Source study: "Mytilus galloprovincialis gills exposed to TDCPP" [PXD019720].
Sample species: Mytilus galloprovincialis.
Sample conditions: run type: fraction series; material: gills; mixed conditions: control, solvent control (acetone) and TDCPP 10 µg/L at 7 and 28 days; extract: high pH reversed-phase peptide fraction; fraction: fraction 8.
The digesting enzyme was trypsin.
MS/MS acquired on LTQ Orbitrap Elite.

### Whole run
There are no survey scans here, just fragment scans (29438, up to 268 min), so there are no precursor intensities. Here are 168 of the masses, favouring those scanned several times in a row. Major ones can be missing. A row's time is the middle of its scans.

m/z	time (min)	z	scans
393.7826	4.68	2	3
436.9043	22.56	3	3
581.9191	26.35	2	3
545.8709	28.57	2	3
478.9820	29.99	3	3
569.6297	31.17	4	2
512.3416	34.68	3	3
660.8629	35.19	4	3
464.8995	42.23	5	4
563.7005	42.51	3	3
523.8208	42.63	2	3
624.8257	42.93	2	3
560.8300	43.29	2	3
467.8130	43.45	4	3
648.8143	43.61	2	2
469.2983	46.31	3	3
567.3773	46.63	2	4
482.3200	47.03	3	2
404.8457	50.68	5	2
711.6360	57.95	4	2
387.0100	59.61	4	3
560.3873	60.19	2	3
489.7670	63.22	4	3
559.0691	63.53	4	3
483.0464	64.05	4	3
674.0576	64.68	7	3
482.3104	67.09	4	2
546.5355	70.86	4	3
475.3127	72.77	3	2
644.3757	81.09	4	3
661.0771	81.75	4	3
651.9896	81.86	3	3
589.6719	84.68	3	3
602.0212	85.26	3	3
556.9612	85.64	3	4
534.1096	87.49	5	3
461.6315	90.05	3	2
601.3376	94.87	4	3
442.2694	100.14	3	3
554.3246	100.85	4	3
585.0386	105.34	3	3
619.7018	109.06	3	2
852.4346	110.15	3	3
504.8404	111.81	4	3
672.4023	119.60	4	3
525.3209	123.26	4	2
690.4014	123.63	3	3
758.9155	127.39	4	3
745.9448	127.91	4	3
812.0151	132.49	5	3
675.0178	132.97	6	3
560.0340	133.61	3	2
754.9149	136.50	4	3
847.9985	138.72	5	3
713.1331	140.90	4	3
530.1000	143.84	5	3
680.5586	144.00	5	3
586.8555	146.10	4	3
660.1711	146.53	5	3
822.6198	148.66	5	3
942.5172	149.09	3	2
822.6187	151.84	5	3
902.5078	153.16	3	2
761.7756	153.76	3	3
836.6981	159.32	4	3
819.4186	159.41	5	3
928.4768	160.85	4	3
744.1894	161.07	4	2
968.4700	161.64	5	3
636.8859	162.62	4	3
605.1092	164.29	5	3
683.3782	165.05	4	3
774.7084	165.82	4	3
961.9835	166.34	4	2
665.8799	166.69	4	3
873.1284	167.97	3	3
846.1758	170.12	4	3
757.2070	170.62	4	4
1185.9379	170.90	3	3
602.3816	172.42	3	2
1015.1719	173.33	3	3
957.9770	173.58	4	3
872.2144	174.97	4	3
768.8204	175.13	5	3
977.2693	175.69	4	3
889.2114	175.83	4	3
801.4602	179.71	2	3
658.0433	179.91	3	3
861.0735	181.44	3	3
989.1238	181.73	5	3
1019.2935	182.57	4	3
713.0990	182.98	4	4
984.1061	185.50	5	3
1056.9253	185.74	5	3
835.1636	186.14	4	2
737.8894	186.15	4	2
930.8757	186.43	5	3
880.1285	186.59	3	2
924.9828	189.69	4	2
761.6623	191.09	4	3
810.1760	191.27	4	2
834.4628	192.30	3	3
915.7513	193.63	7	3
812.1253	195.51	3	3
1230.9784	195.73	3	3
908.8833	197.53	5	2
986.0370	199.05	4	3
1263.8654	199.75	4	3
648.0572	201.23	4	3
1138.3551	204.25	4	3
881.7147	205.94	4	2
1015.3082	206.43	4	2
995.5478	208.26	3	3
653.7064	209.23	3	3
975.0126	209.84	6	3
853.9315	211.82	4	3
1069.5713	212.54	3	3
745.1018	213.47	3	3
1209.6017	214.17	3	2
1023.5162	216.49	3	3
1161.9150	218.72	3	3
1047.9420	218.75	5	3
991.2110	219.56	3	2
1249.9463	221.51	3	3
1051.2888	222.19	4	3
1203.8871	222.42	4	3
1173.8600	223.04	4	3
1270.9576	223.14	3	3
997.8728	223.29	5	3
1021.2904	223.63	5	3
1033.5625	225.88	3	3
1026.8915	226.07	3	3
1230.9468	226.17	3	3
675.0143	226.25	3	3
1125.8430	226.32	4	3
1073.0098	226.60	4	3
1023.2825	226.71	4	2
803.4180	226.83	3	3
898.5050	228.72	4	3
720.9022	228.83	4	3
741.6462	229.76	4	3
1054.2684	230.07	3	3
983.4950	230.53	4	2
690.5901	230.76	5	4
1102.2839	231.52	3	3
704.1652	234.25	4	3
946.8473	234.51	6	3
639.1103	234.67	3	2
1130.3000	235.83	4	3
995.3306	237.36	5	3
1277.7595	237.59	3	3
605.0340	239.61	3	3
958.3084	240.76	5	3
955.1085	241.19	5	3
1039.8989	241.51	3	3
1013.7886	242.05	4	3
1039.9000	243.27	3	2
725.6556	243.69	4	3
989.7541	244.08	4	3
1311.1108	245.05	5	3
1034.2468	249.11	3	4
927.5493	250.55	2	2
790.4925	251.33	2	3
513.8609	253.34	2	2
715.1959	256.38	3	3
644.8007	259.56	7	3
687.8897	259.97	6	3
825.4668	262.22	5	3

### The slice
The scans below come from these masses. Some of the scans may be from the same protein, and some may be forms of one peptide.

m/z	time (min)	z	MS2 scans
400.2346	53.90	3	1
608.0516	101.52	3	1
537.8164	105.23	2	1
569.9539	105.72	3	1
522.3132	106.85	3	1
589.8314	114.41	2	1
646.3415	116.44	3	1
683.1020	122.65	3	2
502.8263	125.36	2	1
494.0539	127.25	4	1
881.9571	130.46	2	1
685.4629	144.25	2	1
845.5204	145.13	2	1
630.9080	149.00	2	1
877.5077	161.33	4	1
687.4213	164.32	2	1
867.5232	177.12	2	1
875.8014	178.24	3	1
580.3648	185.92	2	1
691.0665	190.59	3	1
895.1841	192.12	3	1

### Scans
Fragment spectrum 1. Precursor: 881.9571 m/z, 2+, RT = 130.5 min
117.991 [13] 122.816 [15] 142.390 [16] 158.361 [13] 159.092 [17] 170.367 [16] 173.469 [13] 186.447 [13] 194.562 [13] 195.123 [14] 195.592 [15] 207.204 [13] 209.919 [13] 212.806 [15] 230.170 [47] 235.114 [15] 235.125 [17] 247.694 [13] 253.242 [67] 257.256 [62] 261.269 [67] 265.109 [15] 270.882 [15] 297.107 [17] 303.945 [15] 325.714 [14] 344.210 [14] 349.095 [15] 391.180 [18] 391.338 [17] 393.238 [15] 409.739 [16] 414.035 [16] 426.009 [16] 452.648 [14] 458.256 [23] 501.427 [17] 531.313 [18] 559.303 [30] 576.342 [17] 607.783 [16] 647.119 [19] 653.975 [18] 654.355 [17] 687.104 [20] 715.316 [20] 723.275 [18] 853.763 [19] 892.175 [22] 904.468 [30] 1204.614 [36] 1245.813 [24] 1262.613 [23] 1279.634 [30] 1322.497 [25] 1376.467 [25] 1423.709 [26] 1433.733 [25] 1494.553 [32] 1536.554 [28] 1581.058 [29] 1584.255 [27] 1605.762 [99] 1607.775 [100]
Proposed peptide: [TMT6plex]-NNTPFTVWGTGSPR
Probability: 0.90
Source protein: GDP-L-fucose synthase (MGAL_10B027456, A0A8B6CCQ1)
Annotated peaks: 1204.61 = y_11 | 344.21 = b_1 | 458.26 = b_2 | 559.30 = b_3 | 904.47 = b_6 | 531.31 = a_3 | 159.09 = immonium W | 230.17 = tag ion

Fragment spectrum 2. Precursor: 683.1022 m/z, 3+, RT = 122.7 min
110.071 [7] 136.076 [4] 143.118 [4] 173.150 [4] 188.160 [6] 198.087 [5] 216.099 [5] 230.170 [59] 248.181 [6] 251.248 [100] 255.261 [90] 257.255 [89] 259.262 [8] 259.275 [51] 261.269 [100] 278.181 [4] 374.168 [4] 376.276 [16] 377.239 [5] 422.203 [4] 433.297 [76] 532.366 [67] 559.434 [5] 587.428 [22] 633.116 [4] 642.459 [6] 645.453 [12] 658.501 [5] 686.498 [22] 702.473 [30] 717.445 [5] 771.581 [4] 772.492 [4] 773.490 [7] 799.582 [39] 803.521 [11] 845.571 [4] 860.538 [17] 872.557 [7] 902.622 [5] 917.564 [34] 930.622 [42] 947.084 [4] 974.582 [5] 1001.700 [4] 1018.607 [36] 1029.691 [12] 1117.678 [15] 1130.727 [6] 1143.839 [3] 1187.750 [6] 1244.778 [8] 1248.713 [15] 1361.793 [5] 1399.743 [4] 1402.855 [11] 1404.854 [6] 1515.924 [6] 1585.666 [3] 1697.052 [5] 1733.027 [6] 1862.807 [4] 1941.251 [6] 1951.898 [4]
Proposed peptide: [TMT6plex]-K[TMT6plex]VIMVTGGTGLVGK[TMT6plex]
Probability: 0.99
Source protein: GDP-L-fucose synthase (MGAL_10B027456, A0A8B6CCQ1)
Annotated peaks: 376.28 = y_1 | 433.30 = y_2 | 532.37 = y_3 | 645.45 = y_4 | 702.47 = y_5 | 803.52 = y_6 | 860.54 = y_7 | 917.56 = y_8 | 1018.61 = y_9 | 1117.68 = y_10 | 1248.71 = y_11 | 1361.79 = y_12 | 587.43 = b_1 | 686.50 = b_2 | 799.58 = b_3 | 930.62 = b_4 | 1029.69 = b_5 | 1130.73 = b_6 | 1187.75 = b_7 | 1244.78 = b_8 | 1402.86 = b_10 | 1515.92 = b_11 | 559.43 = a_1 | 658.50 = a_2 | 771.58 = a_3 | 902.62 = a_4 | 1001.70 = a_5 | 198.09 = int. TGG-H2O | 216.10 = int. TGG | 230.17 = tag ion

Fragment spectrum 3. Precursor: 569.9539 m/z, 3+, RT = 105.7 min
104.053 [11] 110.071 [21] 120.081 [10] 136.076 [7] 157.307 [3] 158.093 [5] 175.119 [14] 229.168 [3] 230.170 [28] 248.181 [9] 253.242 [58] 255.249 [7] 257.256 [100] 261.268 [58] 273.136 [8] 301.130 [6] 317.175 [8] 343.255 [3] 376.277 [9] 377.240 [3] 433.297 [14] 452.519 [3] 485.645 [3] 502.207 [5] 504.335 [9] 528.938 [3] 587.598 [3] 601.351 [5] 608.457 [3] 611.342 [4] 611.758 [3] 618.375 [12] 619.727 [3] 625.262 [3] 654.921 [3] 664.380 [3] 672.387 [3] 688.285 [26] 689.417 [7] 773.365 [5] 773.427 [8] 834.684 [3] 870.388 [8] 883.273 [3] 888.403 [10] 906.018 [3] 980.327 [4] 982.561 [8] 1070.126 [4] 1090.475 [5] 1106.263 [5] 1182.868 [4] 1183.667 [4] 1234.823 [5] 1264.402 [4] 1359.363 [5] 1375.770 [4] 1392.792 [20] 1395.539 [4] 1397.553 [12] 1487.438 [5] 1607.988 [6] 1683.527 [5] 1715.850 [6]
Proposed peptide: HYGSGWLSMANAGK[TMT6plex]
Probability: 0.99
Source protein: Peptidyl-prolyl cis-trans isomerase (MGAL_10B022338, A0A8B6C6Z2)
Annotated peaks: 376.28 = y_1 | 433.30 = y_2 | 504.34 = y_3 | 618.38 = y_4 | 689.42 = y_5 | 301.13 = b_2 | 502.21 = b_5 | 688.29 = b_6 | 888.40 = b_8 | 1090.48 = b_10 | 601.35 = y_4-NH3 | 672.39 = y_5-NH3 | 870.39 = b_8-H2O | 273.14 = a_2 | 104.05 = immonium M | 110.07 = immonium H | 136.08 = immonium Y | 230.17 = tag ion

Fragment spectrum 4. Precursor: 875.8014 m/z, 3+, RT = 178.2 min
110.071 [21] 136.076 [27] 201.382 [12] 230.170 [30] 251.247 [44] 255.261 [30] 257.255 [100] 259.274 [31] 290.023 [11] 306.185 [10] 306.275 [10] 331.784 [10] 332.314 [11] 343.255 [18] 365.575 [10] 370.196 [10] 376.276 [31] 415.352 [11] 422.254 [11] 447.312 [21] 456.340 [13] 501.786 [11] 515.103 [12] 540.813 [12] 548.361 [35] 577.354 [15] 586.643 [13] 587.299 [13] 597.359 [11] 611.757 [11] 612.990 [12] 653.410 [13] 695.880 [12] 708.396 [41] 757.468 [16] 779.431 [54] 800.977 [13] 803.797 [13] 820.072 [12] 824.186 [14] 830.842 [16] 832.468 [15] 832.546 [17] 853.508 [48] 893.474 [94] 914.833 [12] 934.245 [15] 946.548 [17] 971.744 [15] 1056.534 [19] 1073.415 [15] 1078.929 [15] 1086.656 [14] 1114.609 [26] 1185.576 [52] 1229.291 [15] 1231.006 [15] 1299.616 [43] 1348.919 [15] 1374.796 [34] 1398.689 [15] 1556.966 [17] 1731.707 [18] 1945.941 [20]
Proposed peptide: [TMT6plex]-LFSMANYENVINFPAHTAK[TMT6plex]
Probability: 0.99
Source protein: Actin-interacting protein 1 (MGAL_10B076930, A0A8B6HDB4)
Annotated peaks: 376.28 = y_1 | 447.31 = y_2 | 548.36 = y_3 | 853.51 = y_6 | 1114.61 = y_8 | 343.26 = b_1 | 577.35 = b_3 | 708.40 = b_4 | 779.43 = b_5 | 893.47 = b_6 | 1056.53 = b_7 | 1185.58 = b_8 | 1299.62 = b_9 | 1398.69 = b_10 | 110.07 = immonium H | 136.08 = immonium Y | 230.17 = tag ion

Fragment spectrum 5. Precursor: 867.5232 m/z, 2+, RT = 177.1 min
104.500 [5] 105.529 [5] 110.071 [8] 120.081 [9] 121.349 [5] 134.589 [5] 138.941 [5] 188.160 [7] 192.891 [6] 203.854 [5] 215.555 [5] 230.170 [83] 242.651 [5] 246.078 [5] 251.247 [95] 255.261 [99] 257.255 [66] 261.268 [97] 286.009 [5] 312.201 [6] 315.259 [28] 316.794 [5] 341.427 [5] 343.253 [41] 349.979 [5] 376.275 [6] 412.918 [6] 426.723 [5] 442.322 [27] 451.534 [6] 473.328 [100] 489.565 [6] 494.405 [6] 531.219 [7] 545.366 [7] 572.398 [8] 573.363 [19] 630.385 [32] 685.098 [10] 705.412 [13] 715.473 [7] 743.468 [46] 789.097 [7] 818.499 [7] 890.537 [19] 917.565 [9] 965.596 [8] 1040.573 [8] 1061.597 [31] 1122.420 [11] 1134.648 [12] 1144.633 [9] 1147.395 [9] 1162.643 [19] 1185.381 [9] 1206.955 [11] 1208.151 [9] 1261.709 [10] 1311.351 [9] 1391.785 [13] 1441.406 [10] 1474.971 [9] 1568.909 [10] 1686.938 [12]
Proposed peptide: [TMT6plex]-IVMGLFGNTVPK[TMT6plex]
Probability: 0.99
Source protein: Peptidyl-prolyl cis-trans isomerase (MGAL_10B044806, A0A8B6FTW5)
Annotated peaks: 376.28 = y_1 | 473.33 = y_2 | 572.40 = y_3 | 1391.79 = y_11 | 343.25 = b_1 | 442.32 = b_2 | 573.36 = b_3 | 630.39 = b_4 | 743.47 = b_5 | 890.54 = b_6 | 1061.60 = b_8 | 1162.64 = b_9 | 1261.71 = b_10 | 1144.63 = b_9-H2O | 315.26 = a_1 | 545.37 = a_3 | 715.47 = a_5 | 1134.65 = a_9 | 120.08 = immonium F | 230.17 = tag ion

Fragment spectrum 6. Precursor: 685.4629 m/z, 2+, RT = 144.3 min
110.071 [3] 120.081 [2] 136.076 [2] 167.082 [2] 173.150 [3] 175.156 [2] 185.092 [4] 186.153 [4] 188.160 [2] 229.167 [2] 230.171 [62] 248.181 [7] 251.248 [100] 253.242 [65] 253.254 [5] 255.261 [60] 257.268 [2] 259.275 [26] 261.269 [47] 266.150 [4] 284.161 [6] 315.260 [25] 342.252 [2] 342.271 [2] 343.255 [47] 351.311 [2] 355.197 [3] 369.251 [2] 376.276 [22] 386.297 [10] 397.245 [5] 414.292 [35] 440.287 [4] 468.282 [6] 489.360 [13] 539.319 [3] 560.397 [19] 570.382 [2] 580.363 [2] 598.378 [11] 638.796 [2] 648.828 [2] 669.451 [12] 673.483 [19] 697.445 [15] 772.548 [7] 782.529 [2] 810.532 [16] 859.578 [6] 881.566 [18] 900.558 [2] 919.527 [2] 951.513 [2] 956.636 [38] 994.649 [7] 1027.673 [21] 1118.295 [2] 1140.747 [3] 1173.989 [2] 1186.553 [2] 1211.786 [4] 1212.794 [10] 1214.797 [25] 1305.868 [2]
Proposed peptide: [TMT6plex]-LAPSVLAIK[TMT6plex]
Probability: 0.99
Source protein: B box-type domain-containing protein (MGAL_10B085314, A0A8B6GPE8)
Annotated peaks: 376.28 = y_1 | 489.36 = y_2 | 560.40 = y_3 | 673.48 = y_4 | 772.55 = y_5 | 859.58 = y_6 | 956.64 = y_7 | 1027.67 = y_8 | 343.26 = b_1 | 414.29 = b_2 | 598.38 = b_4 | 697.45 = b_5 | 810.53 = b_6 | 881.57 = b_7 | 994.65 = b_8 | 580.36 = b_4-H2O | 315.26 = a_1 | 386.30 = a_2 | 570.38 = a_4 | 669.45 = a_5 | 782.53 = a_6 | 266.15 = int. PSV-H2O | 284.16 = int. PSV | 355.20 = int. APSV | 397.25 = int. PSVL | 468.28 = int. PSVLA | 230.17 = tag ion

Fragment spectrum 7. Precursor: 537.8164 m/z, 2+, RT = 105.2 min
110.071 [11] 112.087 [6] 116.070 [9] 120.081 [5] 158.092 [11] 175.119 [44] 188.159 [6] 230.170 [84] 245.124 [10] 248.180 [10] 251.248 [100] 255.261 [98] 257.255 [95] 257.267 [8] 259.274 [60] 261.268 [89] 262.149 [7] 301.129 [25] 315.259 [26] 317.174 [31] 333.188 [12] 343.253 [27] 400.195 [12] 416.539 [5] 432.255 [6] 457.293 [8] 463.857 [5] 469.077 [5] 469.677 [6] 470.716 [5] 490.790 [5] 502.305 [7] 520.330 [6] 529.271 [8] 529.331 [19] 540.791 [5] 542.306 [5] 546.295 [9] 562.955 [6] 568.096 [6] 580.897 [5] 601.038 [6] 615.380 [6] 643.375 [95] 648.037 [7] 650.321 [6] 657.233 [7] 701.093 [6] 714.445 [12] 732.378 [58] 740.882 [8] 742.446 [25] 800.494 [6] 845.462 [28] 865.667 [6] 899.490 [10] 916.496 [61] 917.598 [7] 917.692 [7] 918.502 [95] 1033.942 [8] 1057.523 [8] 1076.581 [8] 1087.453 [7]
Proposed peptide: [TMT6plex]-IWNVASR
Probability: 0.99
Source protein: Actin-interacting protein 1 (MGAL_10B076930, A0A8B6HDB4)
Annotated peaks: 175.12 = y_1 | 262.15 = y_2 | 333.19 = y_3 | 432.26 = y_4 | 546.30 = y_5 | 732.38 = y_6 | 343.25 = b_1 | 529.33 = b_2 | 643.38 = b_3 | 742.45 = b_4 | 158.09 = y_1-NH3 | 245.12 = y_2-NH3 | 529.27 = y_5-NH3 | 315.26 = a_1 | 615.38 = a_3 | 714.45 = a_4 | 400.20 = int. WNV | 112.09 = immonium R-NH3 | 230.17 = tag ion

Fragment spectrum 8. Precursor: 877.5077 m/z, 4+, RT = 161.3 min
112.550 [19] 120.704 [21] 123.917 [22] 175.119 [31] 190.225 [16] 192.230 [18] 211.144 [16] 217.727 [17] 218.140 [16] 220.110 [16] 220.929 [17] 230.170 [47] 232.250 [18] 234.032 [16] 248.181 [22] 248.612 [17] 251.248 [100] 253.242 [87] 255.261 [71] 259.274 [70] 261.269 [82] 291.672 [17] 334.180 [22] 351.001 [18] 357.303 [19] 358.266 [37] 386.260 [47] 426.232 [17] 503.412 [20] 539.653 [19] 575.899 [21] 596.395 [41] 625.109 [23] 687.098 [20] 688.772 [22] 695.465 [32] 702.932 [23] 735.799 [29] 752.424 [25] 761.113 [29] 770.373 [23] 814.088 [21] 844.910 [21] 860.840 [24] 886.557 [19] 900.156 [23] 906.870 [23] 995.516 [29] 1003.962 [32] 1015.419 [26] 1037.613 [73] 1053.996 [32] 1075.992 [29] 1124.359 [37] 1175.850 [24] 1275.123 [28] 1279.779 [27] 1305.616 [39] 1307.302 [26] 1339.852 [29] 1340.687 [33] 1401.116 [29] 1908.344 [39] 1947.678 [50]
Proposed peptide: [TMT6plex]-GVPIVLGGDPK[TMT6plex]GK[TMT6plex]NFLYTNNNSVFIR
Probability: 0.90
Source protein: Actin-interacting protein 1 (MGAL_10B076930, A0A8B6HDB4)
Annotated peaks: 175.12 = y_1 | 218.14 = y_3++ | 1340.69 = y_11 | 386.26 = b_2 | 596.40 = b_4 | 695.47 = b_5 | 1037.61 = b_9 | 358.27 = a_2 | 230.17 = tag ion

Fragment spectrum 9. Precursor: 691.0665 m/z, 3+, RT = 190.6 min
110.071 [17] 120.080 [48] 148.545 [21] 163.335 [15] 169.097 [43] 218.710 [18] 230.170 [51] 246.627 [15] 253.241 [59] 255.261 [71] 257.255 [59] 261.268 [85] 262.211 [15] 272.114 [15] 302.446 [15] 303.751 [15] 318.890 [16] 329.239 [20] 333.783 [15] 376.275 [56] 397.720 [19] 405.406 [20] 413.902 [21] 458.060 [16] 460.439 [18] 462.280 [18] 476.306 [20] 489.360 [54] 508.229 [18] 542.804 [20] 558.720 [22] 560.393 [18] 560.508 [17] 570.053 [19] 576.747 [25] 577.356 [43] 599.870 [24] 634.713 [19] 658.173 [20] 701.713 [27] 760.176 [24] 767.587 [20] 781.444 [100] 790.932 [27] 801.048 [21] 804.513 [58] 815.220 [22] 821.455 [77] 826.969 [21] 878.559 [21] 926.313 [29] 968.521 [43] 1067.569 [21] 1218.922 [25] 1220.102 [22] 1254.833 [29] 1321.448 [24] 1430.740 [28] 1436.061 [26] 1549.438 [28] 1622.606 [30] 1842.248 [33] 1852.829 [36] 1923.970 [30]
Proposed peptide: [TMT6plex]-VFTFGIGDGASTSLIK[TMT6plex]
Probability: 0.90
Source protein: Uncharacterized protein (MGAL_10B092375B, A0A8B6HCQ7)
Annotated peaks: 376.28 = y_1 | 489.36 = y_2 | 329.24 = b_1 | 476.31 = b_2 | 577.36 = b_3 | 781.44 = b_5 | 120.08 = immonium F | 230.17 = tag ion

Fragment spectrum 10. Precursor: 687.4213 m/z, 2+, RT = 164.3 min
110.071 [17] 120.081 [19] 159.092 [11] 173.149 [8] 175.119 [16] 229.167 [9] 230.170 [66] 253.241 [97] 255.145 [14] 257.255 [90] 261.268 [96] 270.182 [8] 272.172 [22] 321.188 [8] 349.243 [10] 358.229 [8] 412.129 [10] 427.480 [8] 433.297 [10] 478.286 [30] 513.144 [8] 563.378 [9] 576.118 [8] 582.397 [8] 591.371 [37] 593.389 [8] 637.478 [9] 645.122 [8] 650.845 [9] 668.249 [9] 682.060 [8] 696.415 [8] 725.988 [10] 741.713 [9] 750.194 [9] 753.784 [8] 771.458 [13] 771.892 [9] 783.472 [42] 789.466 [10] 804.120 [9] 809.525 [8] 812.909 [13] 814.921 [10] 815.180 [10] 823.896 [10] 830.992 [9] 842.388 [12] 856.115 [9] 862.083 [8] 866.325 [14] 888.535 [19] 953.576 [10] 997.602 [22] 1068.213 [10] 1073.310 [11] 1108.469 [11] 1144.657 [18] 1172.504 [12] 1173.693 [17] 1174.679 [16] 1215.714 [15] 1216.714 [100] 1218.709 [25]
Proposed peptide: [TMT6plex]-FTLPTVLTPR
Probability: 0.99
Source protein: Uncharacterized protein (MGAL_10B092375B, A0A8B6HCQ7)
Annotated peaks: 175.12 = y_1 | 272.17 = y_2 | 783.47 = y_7 | 997.60 = y_9 | 478.29 = b_2 | 591.37 = b_3 | 789.47 = b_5 | 888.54 = b_6 | 255.15 = y_2-NH3 | 771.46 = b_5-H2O | 349.24 = a_1 | 563.38 = a_3 | 120.08 = immonium F | 230.17 = tag ion

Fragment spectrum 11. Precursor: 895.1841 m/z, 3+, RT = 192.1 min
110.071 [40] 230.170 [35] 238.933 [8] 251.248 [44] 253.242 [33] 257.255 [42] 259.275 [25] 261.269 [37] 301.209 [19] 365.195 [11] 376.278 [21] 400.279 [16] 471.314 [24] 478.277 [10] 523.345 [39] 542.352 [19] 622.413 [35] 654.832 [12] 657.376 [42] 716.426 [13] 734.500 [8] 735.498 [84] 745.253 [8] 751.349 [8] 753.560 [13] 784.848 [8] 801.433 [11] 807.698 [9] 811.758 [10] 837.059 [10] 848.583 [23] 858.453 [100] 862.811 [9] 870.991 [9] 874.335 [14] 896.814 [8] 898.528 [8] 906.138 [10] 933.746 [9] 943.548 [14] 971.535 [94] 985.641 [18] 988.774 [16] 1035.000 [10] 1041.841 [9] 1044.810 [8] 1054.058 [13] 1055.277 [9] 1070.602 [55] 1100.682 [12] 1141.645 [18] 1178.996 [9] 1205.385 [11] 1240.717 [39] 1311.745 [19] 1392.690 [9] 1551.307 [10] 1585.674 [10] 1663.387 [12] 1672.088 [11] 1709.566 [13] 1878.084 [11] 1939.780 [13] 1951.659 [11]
Proposed peptide: [TMT6plex]-AVAAN[Deamidated]GSGLVAVAC[Carbamidomethyl]INHIIVFK[TMT6plex]
Probability: 0.99
Source protein: Actin-interacting protein 1 (MGAL_10B076930, A0A8B6HDB4)
Annotated peaks: 376.28 = y_1 | 523.35 = y_2 | 622.41 = y_3 | 735.50 = y_4 | 848.58 = y_5 | 985.64 = y_6 | 301.21 = b_1 | 400.28 = b_2 | 471.31 = b_3 | 542.35 = b_4 | 657.38 = b_5 | 801.43 = b_7 | 858.45 = b_8 | 971.54 = b_9 | 1070.60 = b_10 | 1141.65 = b_11 | 1240.72 = b_12 | 1311.75 = b_13 | 943.55 = a_9 | 365.20 = int. INH | 478.28 = int. INHI | 110.07 = immonium H | 230.17 = tag ion

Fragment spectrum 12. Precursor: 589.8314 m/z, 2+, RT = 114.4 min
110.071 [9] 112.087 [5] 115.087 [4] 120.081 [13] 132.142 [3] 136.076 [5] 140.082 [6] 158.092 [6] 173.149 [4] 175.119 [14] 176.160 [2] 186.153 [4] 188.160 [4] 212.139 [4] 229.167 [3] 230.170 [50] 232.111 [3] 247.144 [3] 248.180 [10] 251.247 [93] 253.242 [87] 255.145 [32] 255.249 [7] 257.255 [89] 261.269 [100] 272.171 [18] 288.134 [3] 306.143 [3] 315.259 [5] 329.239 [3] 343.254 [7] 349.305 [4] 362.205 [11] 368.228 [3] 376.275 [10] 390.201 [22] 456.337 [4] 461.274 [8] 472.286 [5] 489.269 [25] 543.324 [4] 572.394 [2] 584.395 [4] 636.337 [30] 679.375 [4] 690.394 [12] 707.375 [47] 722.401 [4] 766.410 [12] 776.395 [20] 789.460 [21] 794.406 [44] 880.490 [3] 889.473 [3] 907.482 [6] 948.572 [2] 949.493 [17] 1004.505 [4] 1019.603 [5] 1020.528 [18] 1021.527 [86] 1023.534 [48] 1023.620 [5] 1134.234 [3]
Proposed peptide: [TMT6plex]-C[Carbamidomethyl]VFASLPR
Probability: 0.99
Source protein: Actin-interacting protein 1 (MGAL_10B076930, A0A8B6HDB4)
Annotated peaks: 175.12 = y_1 | 272.17 = y_2 | 472.29 = y_4 | 543.32 = y_5 | 690.39 = y_6 | 789.46 = y_7 | 390.20 = b_1 | 489.27 = b_2 | 636.34 = b_3 | 707.38 = b_4 | 794.41 = b_5 | 907.48 = b_6 | 158.09 = y_1-NH3 | 255.15 = y_2-NH3 | 368.23 = y_3-NH3 | 776.40 = b_5-H2O | 889.47 = b_6-H2O | 362.21 = a_1 | 461.27 = a_2 | 679.38 = a_4 | 766.41 = a_5 | 288.13 = int. FAS-H2O | 306.14 = int. FAS | 112.09 = immonium R-NH3 | 120.08 = immonium F | 230.17 = tag ion

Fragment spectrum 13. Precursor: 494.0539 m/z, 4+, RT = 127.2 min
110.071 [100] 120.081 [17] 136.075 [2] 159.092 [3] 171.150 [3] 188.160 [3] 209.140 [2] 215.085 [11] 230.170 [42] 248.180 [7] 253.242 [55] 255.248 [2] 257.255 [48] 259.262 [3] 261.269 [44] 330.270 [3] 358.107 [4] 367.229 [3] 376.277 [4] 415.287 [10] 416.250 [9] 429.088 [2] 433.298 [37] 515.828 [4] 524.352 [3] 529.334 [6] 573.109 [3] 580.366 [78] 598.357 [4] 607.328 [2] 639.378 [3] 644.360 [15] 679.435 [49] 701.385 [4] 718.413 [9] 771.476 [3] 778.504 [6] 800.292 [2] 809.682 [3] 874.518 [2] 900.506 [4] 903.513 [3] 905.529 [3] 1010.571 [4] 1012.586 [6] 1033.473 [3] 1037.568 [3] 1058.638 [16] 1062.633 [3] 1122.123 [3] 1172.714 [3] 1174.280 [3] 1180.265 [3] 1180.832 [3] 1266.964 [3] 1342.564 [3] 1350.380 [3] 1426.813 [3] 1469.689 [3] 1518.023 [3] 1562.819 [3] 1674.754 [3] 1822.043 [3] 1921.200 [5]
Proposed peptide: [TMT6plex]-WLDGK[TMT6plex]HVVFGK[TMT6plex]
Probability: 0.99
Source protein: Peptidyl-prolyl cis-trans isomerase (MGAL_10B044806, A0A8B6FTW5)
Annotated peaks: 376.28 = y_1 | 433.30 = y_2 | 580.37 = y_3 | 679.44 = y_4 | 778.50 = y_5 | 416.25 = b_1 | 529.33 = b_2 | 644.36 = b_3 | 701.39 = b_4 | 1058.64 = b_5 | 598.36 = b_6++ | 415.29 = y_2-H2O | 639.38 = b_7-NH3++ | 110.07 = immonium H | 120.08 = immonium F | 159.09 = immonium W | 230.17 = tag ion

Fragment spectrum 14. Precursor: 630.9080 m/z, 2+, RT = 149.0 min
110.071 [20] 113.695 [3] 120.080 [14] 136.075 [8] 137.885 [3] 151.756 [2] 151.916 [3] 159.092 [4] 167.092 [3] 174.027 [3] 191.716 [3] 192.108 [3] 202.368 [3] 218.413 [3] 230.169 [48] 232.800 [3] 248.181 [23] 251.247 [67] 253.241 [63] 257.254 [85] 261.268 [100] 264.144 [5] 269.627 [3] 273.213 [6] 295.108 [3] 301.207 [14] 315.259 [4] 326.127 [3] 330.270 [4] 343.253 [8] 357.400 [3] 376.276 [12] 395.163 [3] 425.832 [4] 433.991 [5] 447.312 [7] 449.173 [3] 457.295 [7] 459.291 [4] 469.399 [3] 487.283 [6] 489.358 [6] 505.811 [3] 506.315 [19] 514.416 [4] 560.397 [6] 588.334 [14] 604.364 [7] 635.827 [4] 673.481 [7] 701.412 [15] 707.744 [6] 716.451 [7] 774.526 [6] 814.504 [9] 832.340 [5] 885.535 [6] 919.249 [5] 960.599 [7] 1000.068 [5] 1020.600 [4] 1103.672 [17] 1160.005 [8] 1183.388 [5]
Proposed peptide: [TMT6plex]-AWTLLAK[TMT6plex]
Probability: 0.99
Source protein: DUF547 domain-containing protein (MGAL_10B021965, A0A8B6DNY9)
Annotated peaks: 376.28 = y_1 | 447.31 = y_2 | 560.40 = y_3 | 673.48 = y_4 | 774.53 = y_5 | 960.60 = y_6 | 301.21 = b_1 | 487.28 = b_2 | 588.33 = b_3 | 701.41 = b_4 | 814.50 = b_5 | 885.54 = b_6 | 273.21 = a_1 | 459.29 = a_2 | 159.09 = immonium W | 230.17 = tag ion

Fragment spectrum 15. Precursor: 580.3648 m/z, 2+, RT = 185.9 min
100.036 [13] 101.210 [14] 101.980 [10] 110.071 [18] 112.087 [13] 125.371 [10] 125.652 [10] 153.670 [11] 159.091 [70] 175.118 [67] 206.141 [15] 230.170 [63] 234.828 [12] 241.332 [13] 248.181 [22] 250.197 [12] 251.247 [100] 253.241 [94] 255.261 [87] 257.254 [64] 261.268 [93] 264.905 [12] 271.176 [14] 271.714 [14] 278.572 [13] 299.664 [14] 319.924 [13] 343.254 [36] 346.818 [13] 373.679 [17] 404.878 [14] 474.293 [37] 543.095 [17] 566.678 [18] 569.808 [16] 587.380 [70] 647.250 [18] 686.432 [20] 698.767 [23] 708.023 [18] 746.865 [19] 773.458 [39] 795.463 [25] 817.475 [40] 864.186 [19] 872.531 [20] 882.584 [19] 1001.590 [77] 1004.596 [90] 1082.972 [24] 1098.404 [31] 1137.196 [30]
Proposed peptide: [TMT6plex]-LMIWVLR
Probability: 0.85
Alternative assignments: another sequence or form - 0.15
Source protein: GDP-L-fucose synthase (MGAL_10B027456, A0A8B6CCQ1)
Annotated peaks: 175.12 = y_1 | 686.43 = y_5 | 817.48 = y_6 | 343.25 = b_1 | 474.29 = b_2 | 587.38 = b_3 | 773.46 = b_4 | 872.53 = b_5 | 271.18 = y_2-NH3 | 112.09 = immonium R-NH3 | 159.09 = immonium W | 230.17 = tag ion

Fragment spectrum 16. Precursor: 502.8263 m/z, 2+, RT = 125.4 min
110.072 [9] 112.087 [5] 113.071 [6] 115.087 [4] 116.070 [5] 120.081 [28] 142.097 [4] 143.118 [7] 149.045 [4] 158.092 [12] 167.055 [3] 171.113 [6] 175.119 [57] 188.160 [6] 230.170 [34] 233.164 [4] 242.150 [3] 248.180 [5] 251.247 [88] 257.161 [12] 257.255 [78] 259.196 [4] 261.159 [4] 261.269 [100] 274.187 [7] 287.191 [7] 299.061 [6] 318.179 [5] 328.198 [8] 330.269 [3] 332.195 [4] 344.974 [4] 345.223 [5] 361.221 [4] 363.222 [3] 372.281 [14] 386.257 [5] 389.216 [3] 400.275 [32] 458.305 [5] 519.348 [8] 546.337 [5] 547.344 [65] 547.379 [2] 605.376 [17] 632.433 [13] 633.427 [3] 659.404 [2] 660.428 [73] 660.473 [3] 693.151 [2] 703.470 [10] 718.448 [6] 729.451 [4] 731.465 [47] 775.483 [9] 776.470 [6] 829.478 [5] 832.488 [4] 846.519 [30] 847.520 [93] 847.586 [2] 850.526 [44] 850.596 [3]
Proposed peptide: [TMT6plex]-GIFLAVR
Probability: 0.99
Source protein: Uncharacterized protein (MGAL_10B081404, A0A8B6EUJ0)
Annotated peaks: 175.12 = y_1 | 274.19 = y_2 | 345.22 = y_3 | 458.31 = y_4 | 605.38 = y_5 | 287.19 = b_1 | 400.28 = b_2 | 547.34 = b_3 | 660.43 = b_4 | 731.47 = b_5 | 158.09 = y_1-NH3 | 257.16 = y_2-NH3 | 328.20 = y_3-NH3 | 259.20 = a_1 | 372.28 = a_2 | 519.35 = a_3 | 632.43 = a_4 | 703.47 = a_5 | 332.20 = int. FLA | 112.09 = immonium R-NH3 | 120.08 = immonium F | 230.17 = tag ion

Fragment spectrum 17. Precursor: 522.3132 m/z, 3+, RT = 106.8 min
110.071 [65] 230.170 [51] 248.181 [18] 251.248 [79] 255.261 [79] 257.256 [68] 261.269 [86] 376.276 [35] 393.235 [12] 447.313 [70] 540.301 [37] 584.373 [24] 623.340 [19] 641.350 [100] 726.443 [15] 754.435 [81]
Proposed peptide: [TMT6plex]-YFTLVQHAK[TMT6plex]
Probability: 0.99
Source protein: Valacyclovir hydrolase (MGAL_10B057129, A0A8B6FH65)
Annotated peaks: 376.28 = y_1 | 447.31 = y_2 | 584.37 = y_3 | 393.24 = b_1 | 540.30 = b_2 | 641.35 = b_3 | 754.44 = b_4 | 623.34 = b_3-H2O | 726.44 = a_4 | 110.07 = immonium H | 230.17 = tag ion

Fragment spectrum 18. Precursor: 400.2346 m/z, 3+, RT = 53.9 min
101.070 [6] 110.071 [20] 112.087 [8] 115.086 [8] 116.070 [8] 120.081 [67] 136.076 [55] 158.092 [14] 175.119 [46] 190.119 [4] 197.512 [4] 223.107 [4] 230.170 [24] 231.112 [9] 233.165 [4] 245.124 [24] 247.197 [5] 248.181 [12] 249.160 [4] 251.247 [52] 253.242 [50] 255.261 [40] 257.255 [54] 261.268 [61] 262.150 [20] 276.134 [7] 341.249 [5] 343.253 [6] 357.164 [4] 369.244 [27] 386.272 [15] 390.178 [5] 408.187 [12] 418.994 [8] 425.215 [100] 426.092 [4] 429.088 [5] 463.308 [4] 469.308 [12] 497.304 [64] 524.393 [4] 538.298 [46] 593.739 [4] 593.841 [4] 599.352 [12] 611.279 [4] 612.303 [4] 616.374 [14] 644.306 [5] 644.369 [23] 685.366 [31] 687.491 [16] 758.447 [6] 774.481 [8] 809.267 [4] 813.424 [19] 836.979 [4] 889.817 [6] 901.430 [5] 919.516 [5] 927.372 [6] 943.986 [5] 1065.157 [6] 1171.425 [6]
Proposed peptide: [TMT6plex]-RQFIYSR
Probability: 0.99
Source protein: GDP-L-fucose synthase (MGAL_10B027456, A0A8B6CCQ1)
Annotated peaks: 175.12 = y_1 | 262.15 = y_2 | 425.22 = y_3 | 538.30 = y_4 | 685.37 = y_5 | 813.42 = y_6 | 386.27 = b_1 | 774.48 = b_4 | 158.09 = y_1-NH3 | 245.12 = y_2-NH3 | 408.19 = y_3-NH3 | 497.30 = b_2-NH3 | 644.37 = b_3-NH3 | 276.13 = int. QF | 101.07 = immonium Q | 112.09 = immonium R-NH3 | 120.08 = immonium F | 136.08 = immonium Y | 230.17 = tag ion

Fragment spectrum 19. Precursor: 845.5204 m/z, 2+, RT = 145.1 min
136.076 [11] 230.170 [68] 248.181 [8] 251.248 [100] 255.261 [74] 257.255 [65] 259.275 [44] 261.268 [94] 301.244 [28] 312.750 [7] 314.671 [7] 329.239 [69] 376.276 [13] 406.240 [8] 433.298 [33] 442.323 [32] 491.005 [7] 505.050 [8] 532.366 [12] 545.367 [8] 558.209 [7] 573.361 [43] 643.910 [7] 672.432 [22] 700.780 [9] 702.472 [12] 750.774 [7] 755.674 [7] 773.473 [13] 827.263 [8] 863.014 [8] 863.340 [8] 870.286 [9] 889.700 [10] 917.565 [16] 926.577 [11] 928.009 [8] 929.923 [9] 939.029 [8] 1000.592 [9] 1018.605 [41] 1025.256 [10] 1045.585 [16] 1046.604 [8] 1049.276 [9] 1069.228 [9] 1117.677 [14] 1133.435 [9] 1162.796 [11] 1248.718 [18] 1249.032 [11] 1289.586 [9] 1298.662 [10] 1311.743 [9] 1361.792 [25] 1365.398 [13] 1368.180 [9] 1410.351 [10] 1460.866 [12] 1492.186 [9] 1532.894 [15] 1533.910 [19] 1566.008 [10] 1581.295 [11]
Against scan 2, the neutral mass is about 357.26 Da lighter. Shared peaks include that scan's y_2, y_3, y_5, y_8, y_9, y_10, y_11 and y_12. Shifted by that mass: scan 2's b_2 to 329.24 (b_1 here), b_3 to 442.32 (b_2 here), b_4 to 573.36 (b_3 here), b_5 to 672.43 (b_4 here), b_6 to 773.47 (b_5 here).
Proposed peptide: [TMT6plex]-VIMVTGGTGLVGK[TMT6plex]
Probability: 0.99
Source protein: GDP-L-fucose synthase (MGAL_10B027456, A0A8B6CCQ1)
Annotated peaks: 376.28 = y_1 | 433.30 = y_2 | 532.37 = y_3 | 702.47 = y_5 | 917.57 = y_8 | 1018.61 = y_9 | 1117.68 = y_10 | 1248.72 = y_11 | 1361.79 = y_12 | 329.24 = b_1 | 442.32 = b_2 | 573.36 = b_3 | 672.43 = b_4 | 773.47 = b_5 | 1045.59 = b_9 | 1000.59 = y_9-H2O | 301.24 = a_1 | 545.37 = a_3 | 230.17 = tag ion

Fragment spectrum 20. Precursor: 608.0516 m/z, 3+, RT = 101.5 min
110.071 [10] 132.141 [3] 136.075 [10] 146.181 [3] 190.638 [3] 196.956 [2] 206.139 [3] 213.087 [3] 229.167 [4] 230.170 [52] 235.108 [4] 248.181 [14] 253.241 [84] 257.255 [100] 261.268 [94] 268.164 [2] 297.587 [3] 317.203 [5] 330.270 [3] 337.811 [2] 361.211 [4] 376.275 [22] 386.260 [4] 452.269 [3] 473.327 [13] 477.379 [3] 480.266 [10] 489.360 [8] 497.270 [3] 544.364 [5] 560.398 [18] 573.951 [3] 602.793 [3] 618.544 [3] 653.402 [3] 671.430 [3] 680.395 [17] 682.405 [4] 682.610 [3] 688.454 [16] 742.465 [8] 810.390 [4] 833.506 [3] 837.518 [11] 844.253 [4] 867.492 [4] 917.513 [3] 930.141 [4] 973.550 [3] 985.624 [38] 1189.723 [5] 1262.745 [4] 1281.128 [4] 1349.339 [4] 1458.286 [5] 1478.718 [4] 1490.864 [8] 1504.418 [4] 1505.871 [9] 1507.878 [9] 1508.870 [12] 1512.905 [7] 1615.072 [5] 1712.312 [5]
Proposed peptide: [TMT6plex]-SYK[TMT6plex]PSIQAIK[TMT6plex]
Probability: 0.99
Source protein: B box-type domain-containing protein (MGAL_10B006332, A0A8B6EUX6)
Annotated peaks: 376.28 = y_1 | 489.36 = y_2 | 560.40 = y_3 | 688.45 = y_4 | 985.62 = y_7 | 317.20 = b_1 | 480.27 = b_2 | 837.52 = b_3 | 1262.75 = b_7 | 671.43 = y_4-NH3 | 452.27 = a_2 | 497.27 = int. PSIQA | 136.08 = immonium Y | 230.17 = tag ion

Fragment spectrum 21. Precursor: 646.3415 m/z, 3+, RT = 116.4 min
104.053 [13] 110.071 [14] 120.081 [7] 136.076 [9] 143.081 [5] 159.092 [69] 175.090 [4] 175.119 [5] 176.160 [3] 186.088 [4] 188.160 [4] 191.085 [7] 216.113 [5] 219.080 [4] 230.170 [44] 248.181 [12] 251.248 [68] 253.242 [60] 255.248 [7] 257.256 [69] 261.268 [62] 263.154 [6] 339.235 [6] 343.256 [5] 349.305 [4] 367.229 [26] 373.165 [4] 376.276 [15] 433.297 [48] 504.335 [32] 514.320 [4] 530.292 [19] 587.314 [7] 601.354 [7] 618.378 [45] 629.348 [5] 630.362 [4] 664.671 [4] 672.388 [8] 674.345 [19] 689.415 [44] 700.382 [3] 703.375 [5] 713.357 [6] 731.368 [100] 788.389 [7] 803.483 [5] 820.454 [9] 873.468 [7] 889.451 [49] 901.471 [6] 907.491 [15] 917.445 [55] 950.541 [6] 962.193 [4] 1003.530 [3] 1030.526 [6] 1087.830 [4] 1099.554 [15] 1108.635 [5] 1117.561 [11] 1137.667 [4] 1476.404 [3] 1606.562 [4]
Compared with scan 3, this peptide measures about 229.16 Da heavier. Recurring here: scan 3's y_1, y_2, y_3, y_4 and y_5. Moved by the same mass: that scan's b_2 to 530.29, b_5 to 731.37, b_6 to 917.45, b_8 to 1117.56.
Proposed peptide: [TMT6plex]-HYGSGWLSMANAGK[TMT6plex]
Probability: 0.99
Source protein: Peptidyl-prolyl cis-trans isomerase (MGAL_10B022338, A0A8B6C6Z2)
Annotated peaks: 376.28 = y_1 | 433.30 = y_2 | 504.34 = y_3 | 618.38 = y_4 | 689.42 = y_5 | 820.45 = y_6 | 907.49 = y_7 | 367.23 = b_1 | 530.29 = b_2 | 587.31 = b_3 | 674.35 = b_4 | 731.37 = b_5 | 917.45 = b_6 | 1030.53 = b_7 | 1117.56 = b_8 | 601.35 = y_4-NH3 | 672.39 = y_5-NH3 | 713.36 = b_5-H2O | 1099.55 = b_8-H2O | 339.24 = a_1 | 703.38 = a_5 | 889.45 = a_6 | 186.09 = int. AN | 191.09 = int. SM-CO | 219.08 = int. SM | 104.05 = immonium M | 110.07 = immonium H | 136.08 = immonium Y | 159.09 = immonium W | 230.17 = tag ion

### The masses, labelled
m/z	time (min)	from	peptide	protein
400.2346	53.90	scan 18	[TMT6plex]-RQFIYSR	GDP-L-fucose synthase (A0A8B6CCQ1)
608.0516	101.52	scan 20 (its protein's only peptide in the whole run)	[TMT6plex]-SYK[TMT6plex]PSIQAIK[TMT6plex]	B box-type domain-containing protein (A0A8B6EUX6) (rests on one peptide)
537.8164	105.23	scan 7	[TMT6plex]-IWNVASR	Actin-interacting protein 1 (A0A8B6HDB4)
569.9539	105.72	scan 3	HYGSGWLSMANAGK[TMT6plex]	Peptidyl-prolyl cis-trans isomerase (A0A8B6C6Z2)
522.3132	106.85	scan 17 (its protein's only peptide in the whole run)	[TMT6plex]-YFTLVQHAK[TMT6plex]	Valacyclovir hydrolase (A0A8B6FH65) (rests on one peptide)
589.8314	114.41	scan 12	[TMT6plex]-C[Carbamidomethyl]VFASLPR	Actin-interacting protein 1 (A0A8B6HDB4)
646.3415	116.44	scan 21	[TMT6plex]-HYGSGWLSMANAGK[TMT6plex]	Peptidyl-prolyl cis-trans isomerase (A0A8B6C6Z2)
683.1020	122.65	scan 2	[TMT6plex]-K[TMT6plex]VIMVTGGTGLVGK[TMT6plex]	GDP-L-fucose synthase (A0A8B6CCQ1)
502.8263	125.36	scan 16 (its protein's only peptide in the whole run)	[TMT6plex]-GIFLAVR	Uncharacterized protein (A0A8B6EUJ0) (rests on one peptide)
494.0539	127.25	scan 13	[TMT6plex]-WLDGK[TMT6plex]HVVFGK[TMT6plex]	Peptidyl-prolyl cis-trans isomerase (A0A8B6FTW5)
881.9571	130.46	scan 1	[TMT6plex]-NNTPFTVWGTGSPR	GDP-L-fucose synthase (A0A8B6CCQ1)
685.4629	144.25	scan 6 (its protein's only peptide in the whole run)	[TMT6plex]-LAPSVLAIK[TMT6plex]	B box-type domain-containing protein (A0A8B6GPE8) (rests on one peptide)
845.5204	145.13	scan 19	[TMT6plex]-VIMVTGGTGLVGK[TMT6plex]	GDP-L-fucose synthase (A0A8B6CCQ1)
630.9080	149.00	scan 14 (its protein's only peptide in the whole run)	[TMT6plex]-AWTLLAK[TMT6plex]	DUF547 domain-containing protein (A0A8B6DNY9) (rests on one peptide)
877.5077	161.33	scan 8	[TMT6plex]-GVPIVLGGDPK[TMT6plex]GK[TMT6plex]NFLYTNNNSVFIR	Actin-interacting protein 1 (A0A8B6HDB4)
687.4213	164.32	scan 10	[TMT6plex]-FTLPTVLTPR	Uncharacterized protein (A0A8B6HCQ7)
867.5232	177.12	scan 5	[TMT6plex]-IVMGLFGNTVPK[TMT6plex]	Peptidyl-prolyl cis-trans isomerase (A0A8B6FTW5)
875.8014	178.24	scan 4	[TMT6plex]-LFSMANYENVINFPAHTAK[TMT6plex]	Actin-interacting protein 1 (A0A8B6HDB4)
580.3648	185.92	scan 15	[TMT6plex]-LMIWVLR	GDP-L-fucose synthase (A0A8B6CCQ1)
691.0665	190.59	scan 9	[TMT6plex]-VFTFGIGDGASTSLIK[TMT6plex]	Uncharacterized protein (A0A8B6HCQ7)
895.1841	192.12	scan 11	[TMT6plex]-AVAAN[Deamidated]GSGLVAVAC[Carbamidomethyl]INHIIVFK[TMT6plex]	Actin-interacting protein 1 (A0A8B6HDB4)

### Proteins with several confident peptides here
- Scans 1, 2, 15, 18 and 19: 5 peptides of GDP-L-fucose synthase (MGAL_10B027456, A0A8B6CCQ1). These scans cover residues 5-18, 198-218 and 223-229 of its 318 residues.
- Scans 4, 7, 8, 11 and 12: 5 peptides of Actin-interacting protein 1 (MGAL_10B076930, A0A8B6HDB4). These scans cover residues 8-15, 19-44, 260-266, 408-429 and 510-528 of its 599 residues.
- Scans 5 and 13: 2 peptides of Peptidyl-prolyl cis-trans isomerase (MGAL_10B044806, A0A8B6FTW5). These scans cover residues 47-58 and 148-158 of its 209 residues.
- Scans 9 and 10: 2 peptides of Uncharacterized protein (MGAL_10B092375B, A0A8B6HCQ7). These scans cover residues 69-78 and 331-346 of its 1012 residues.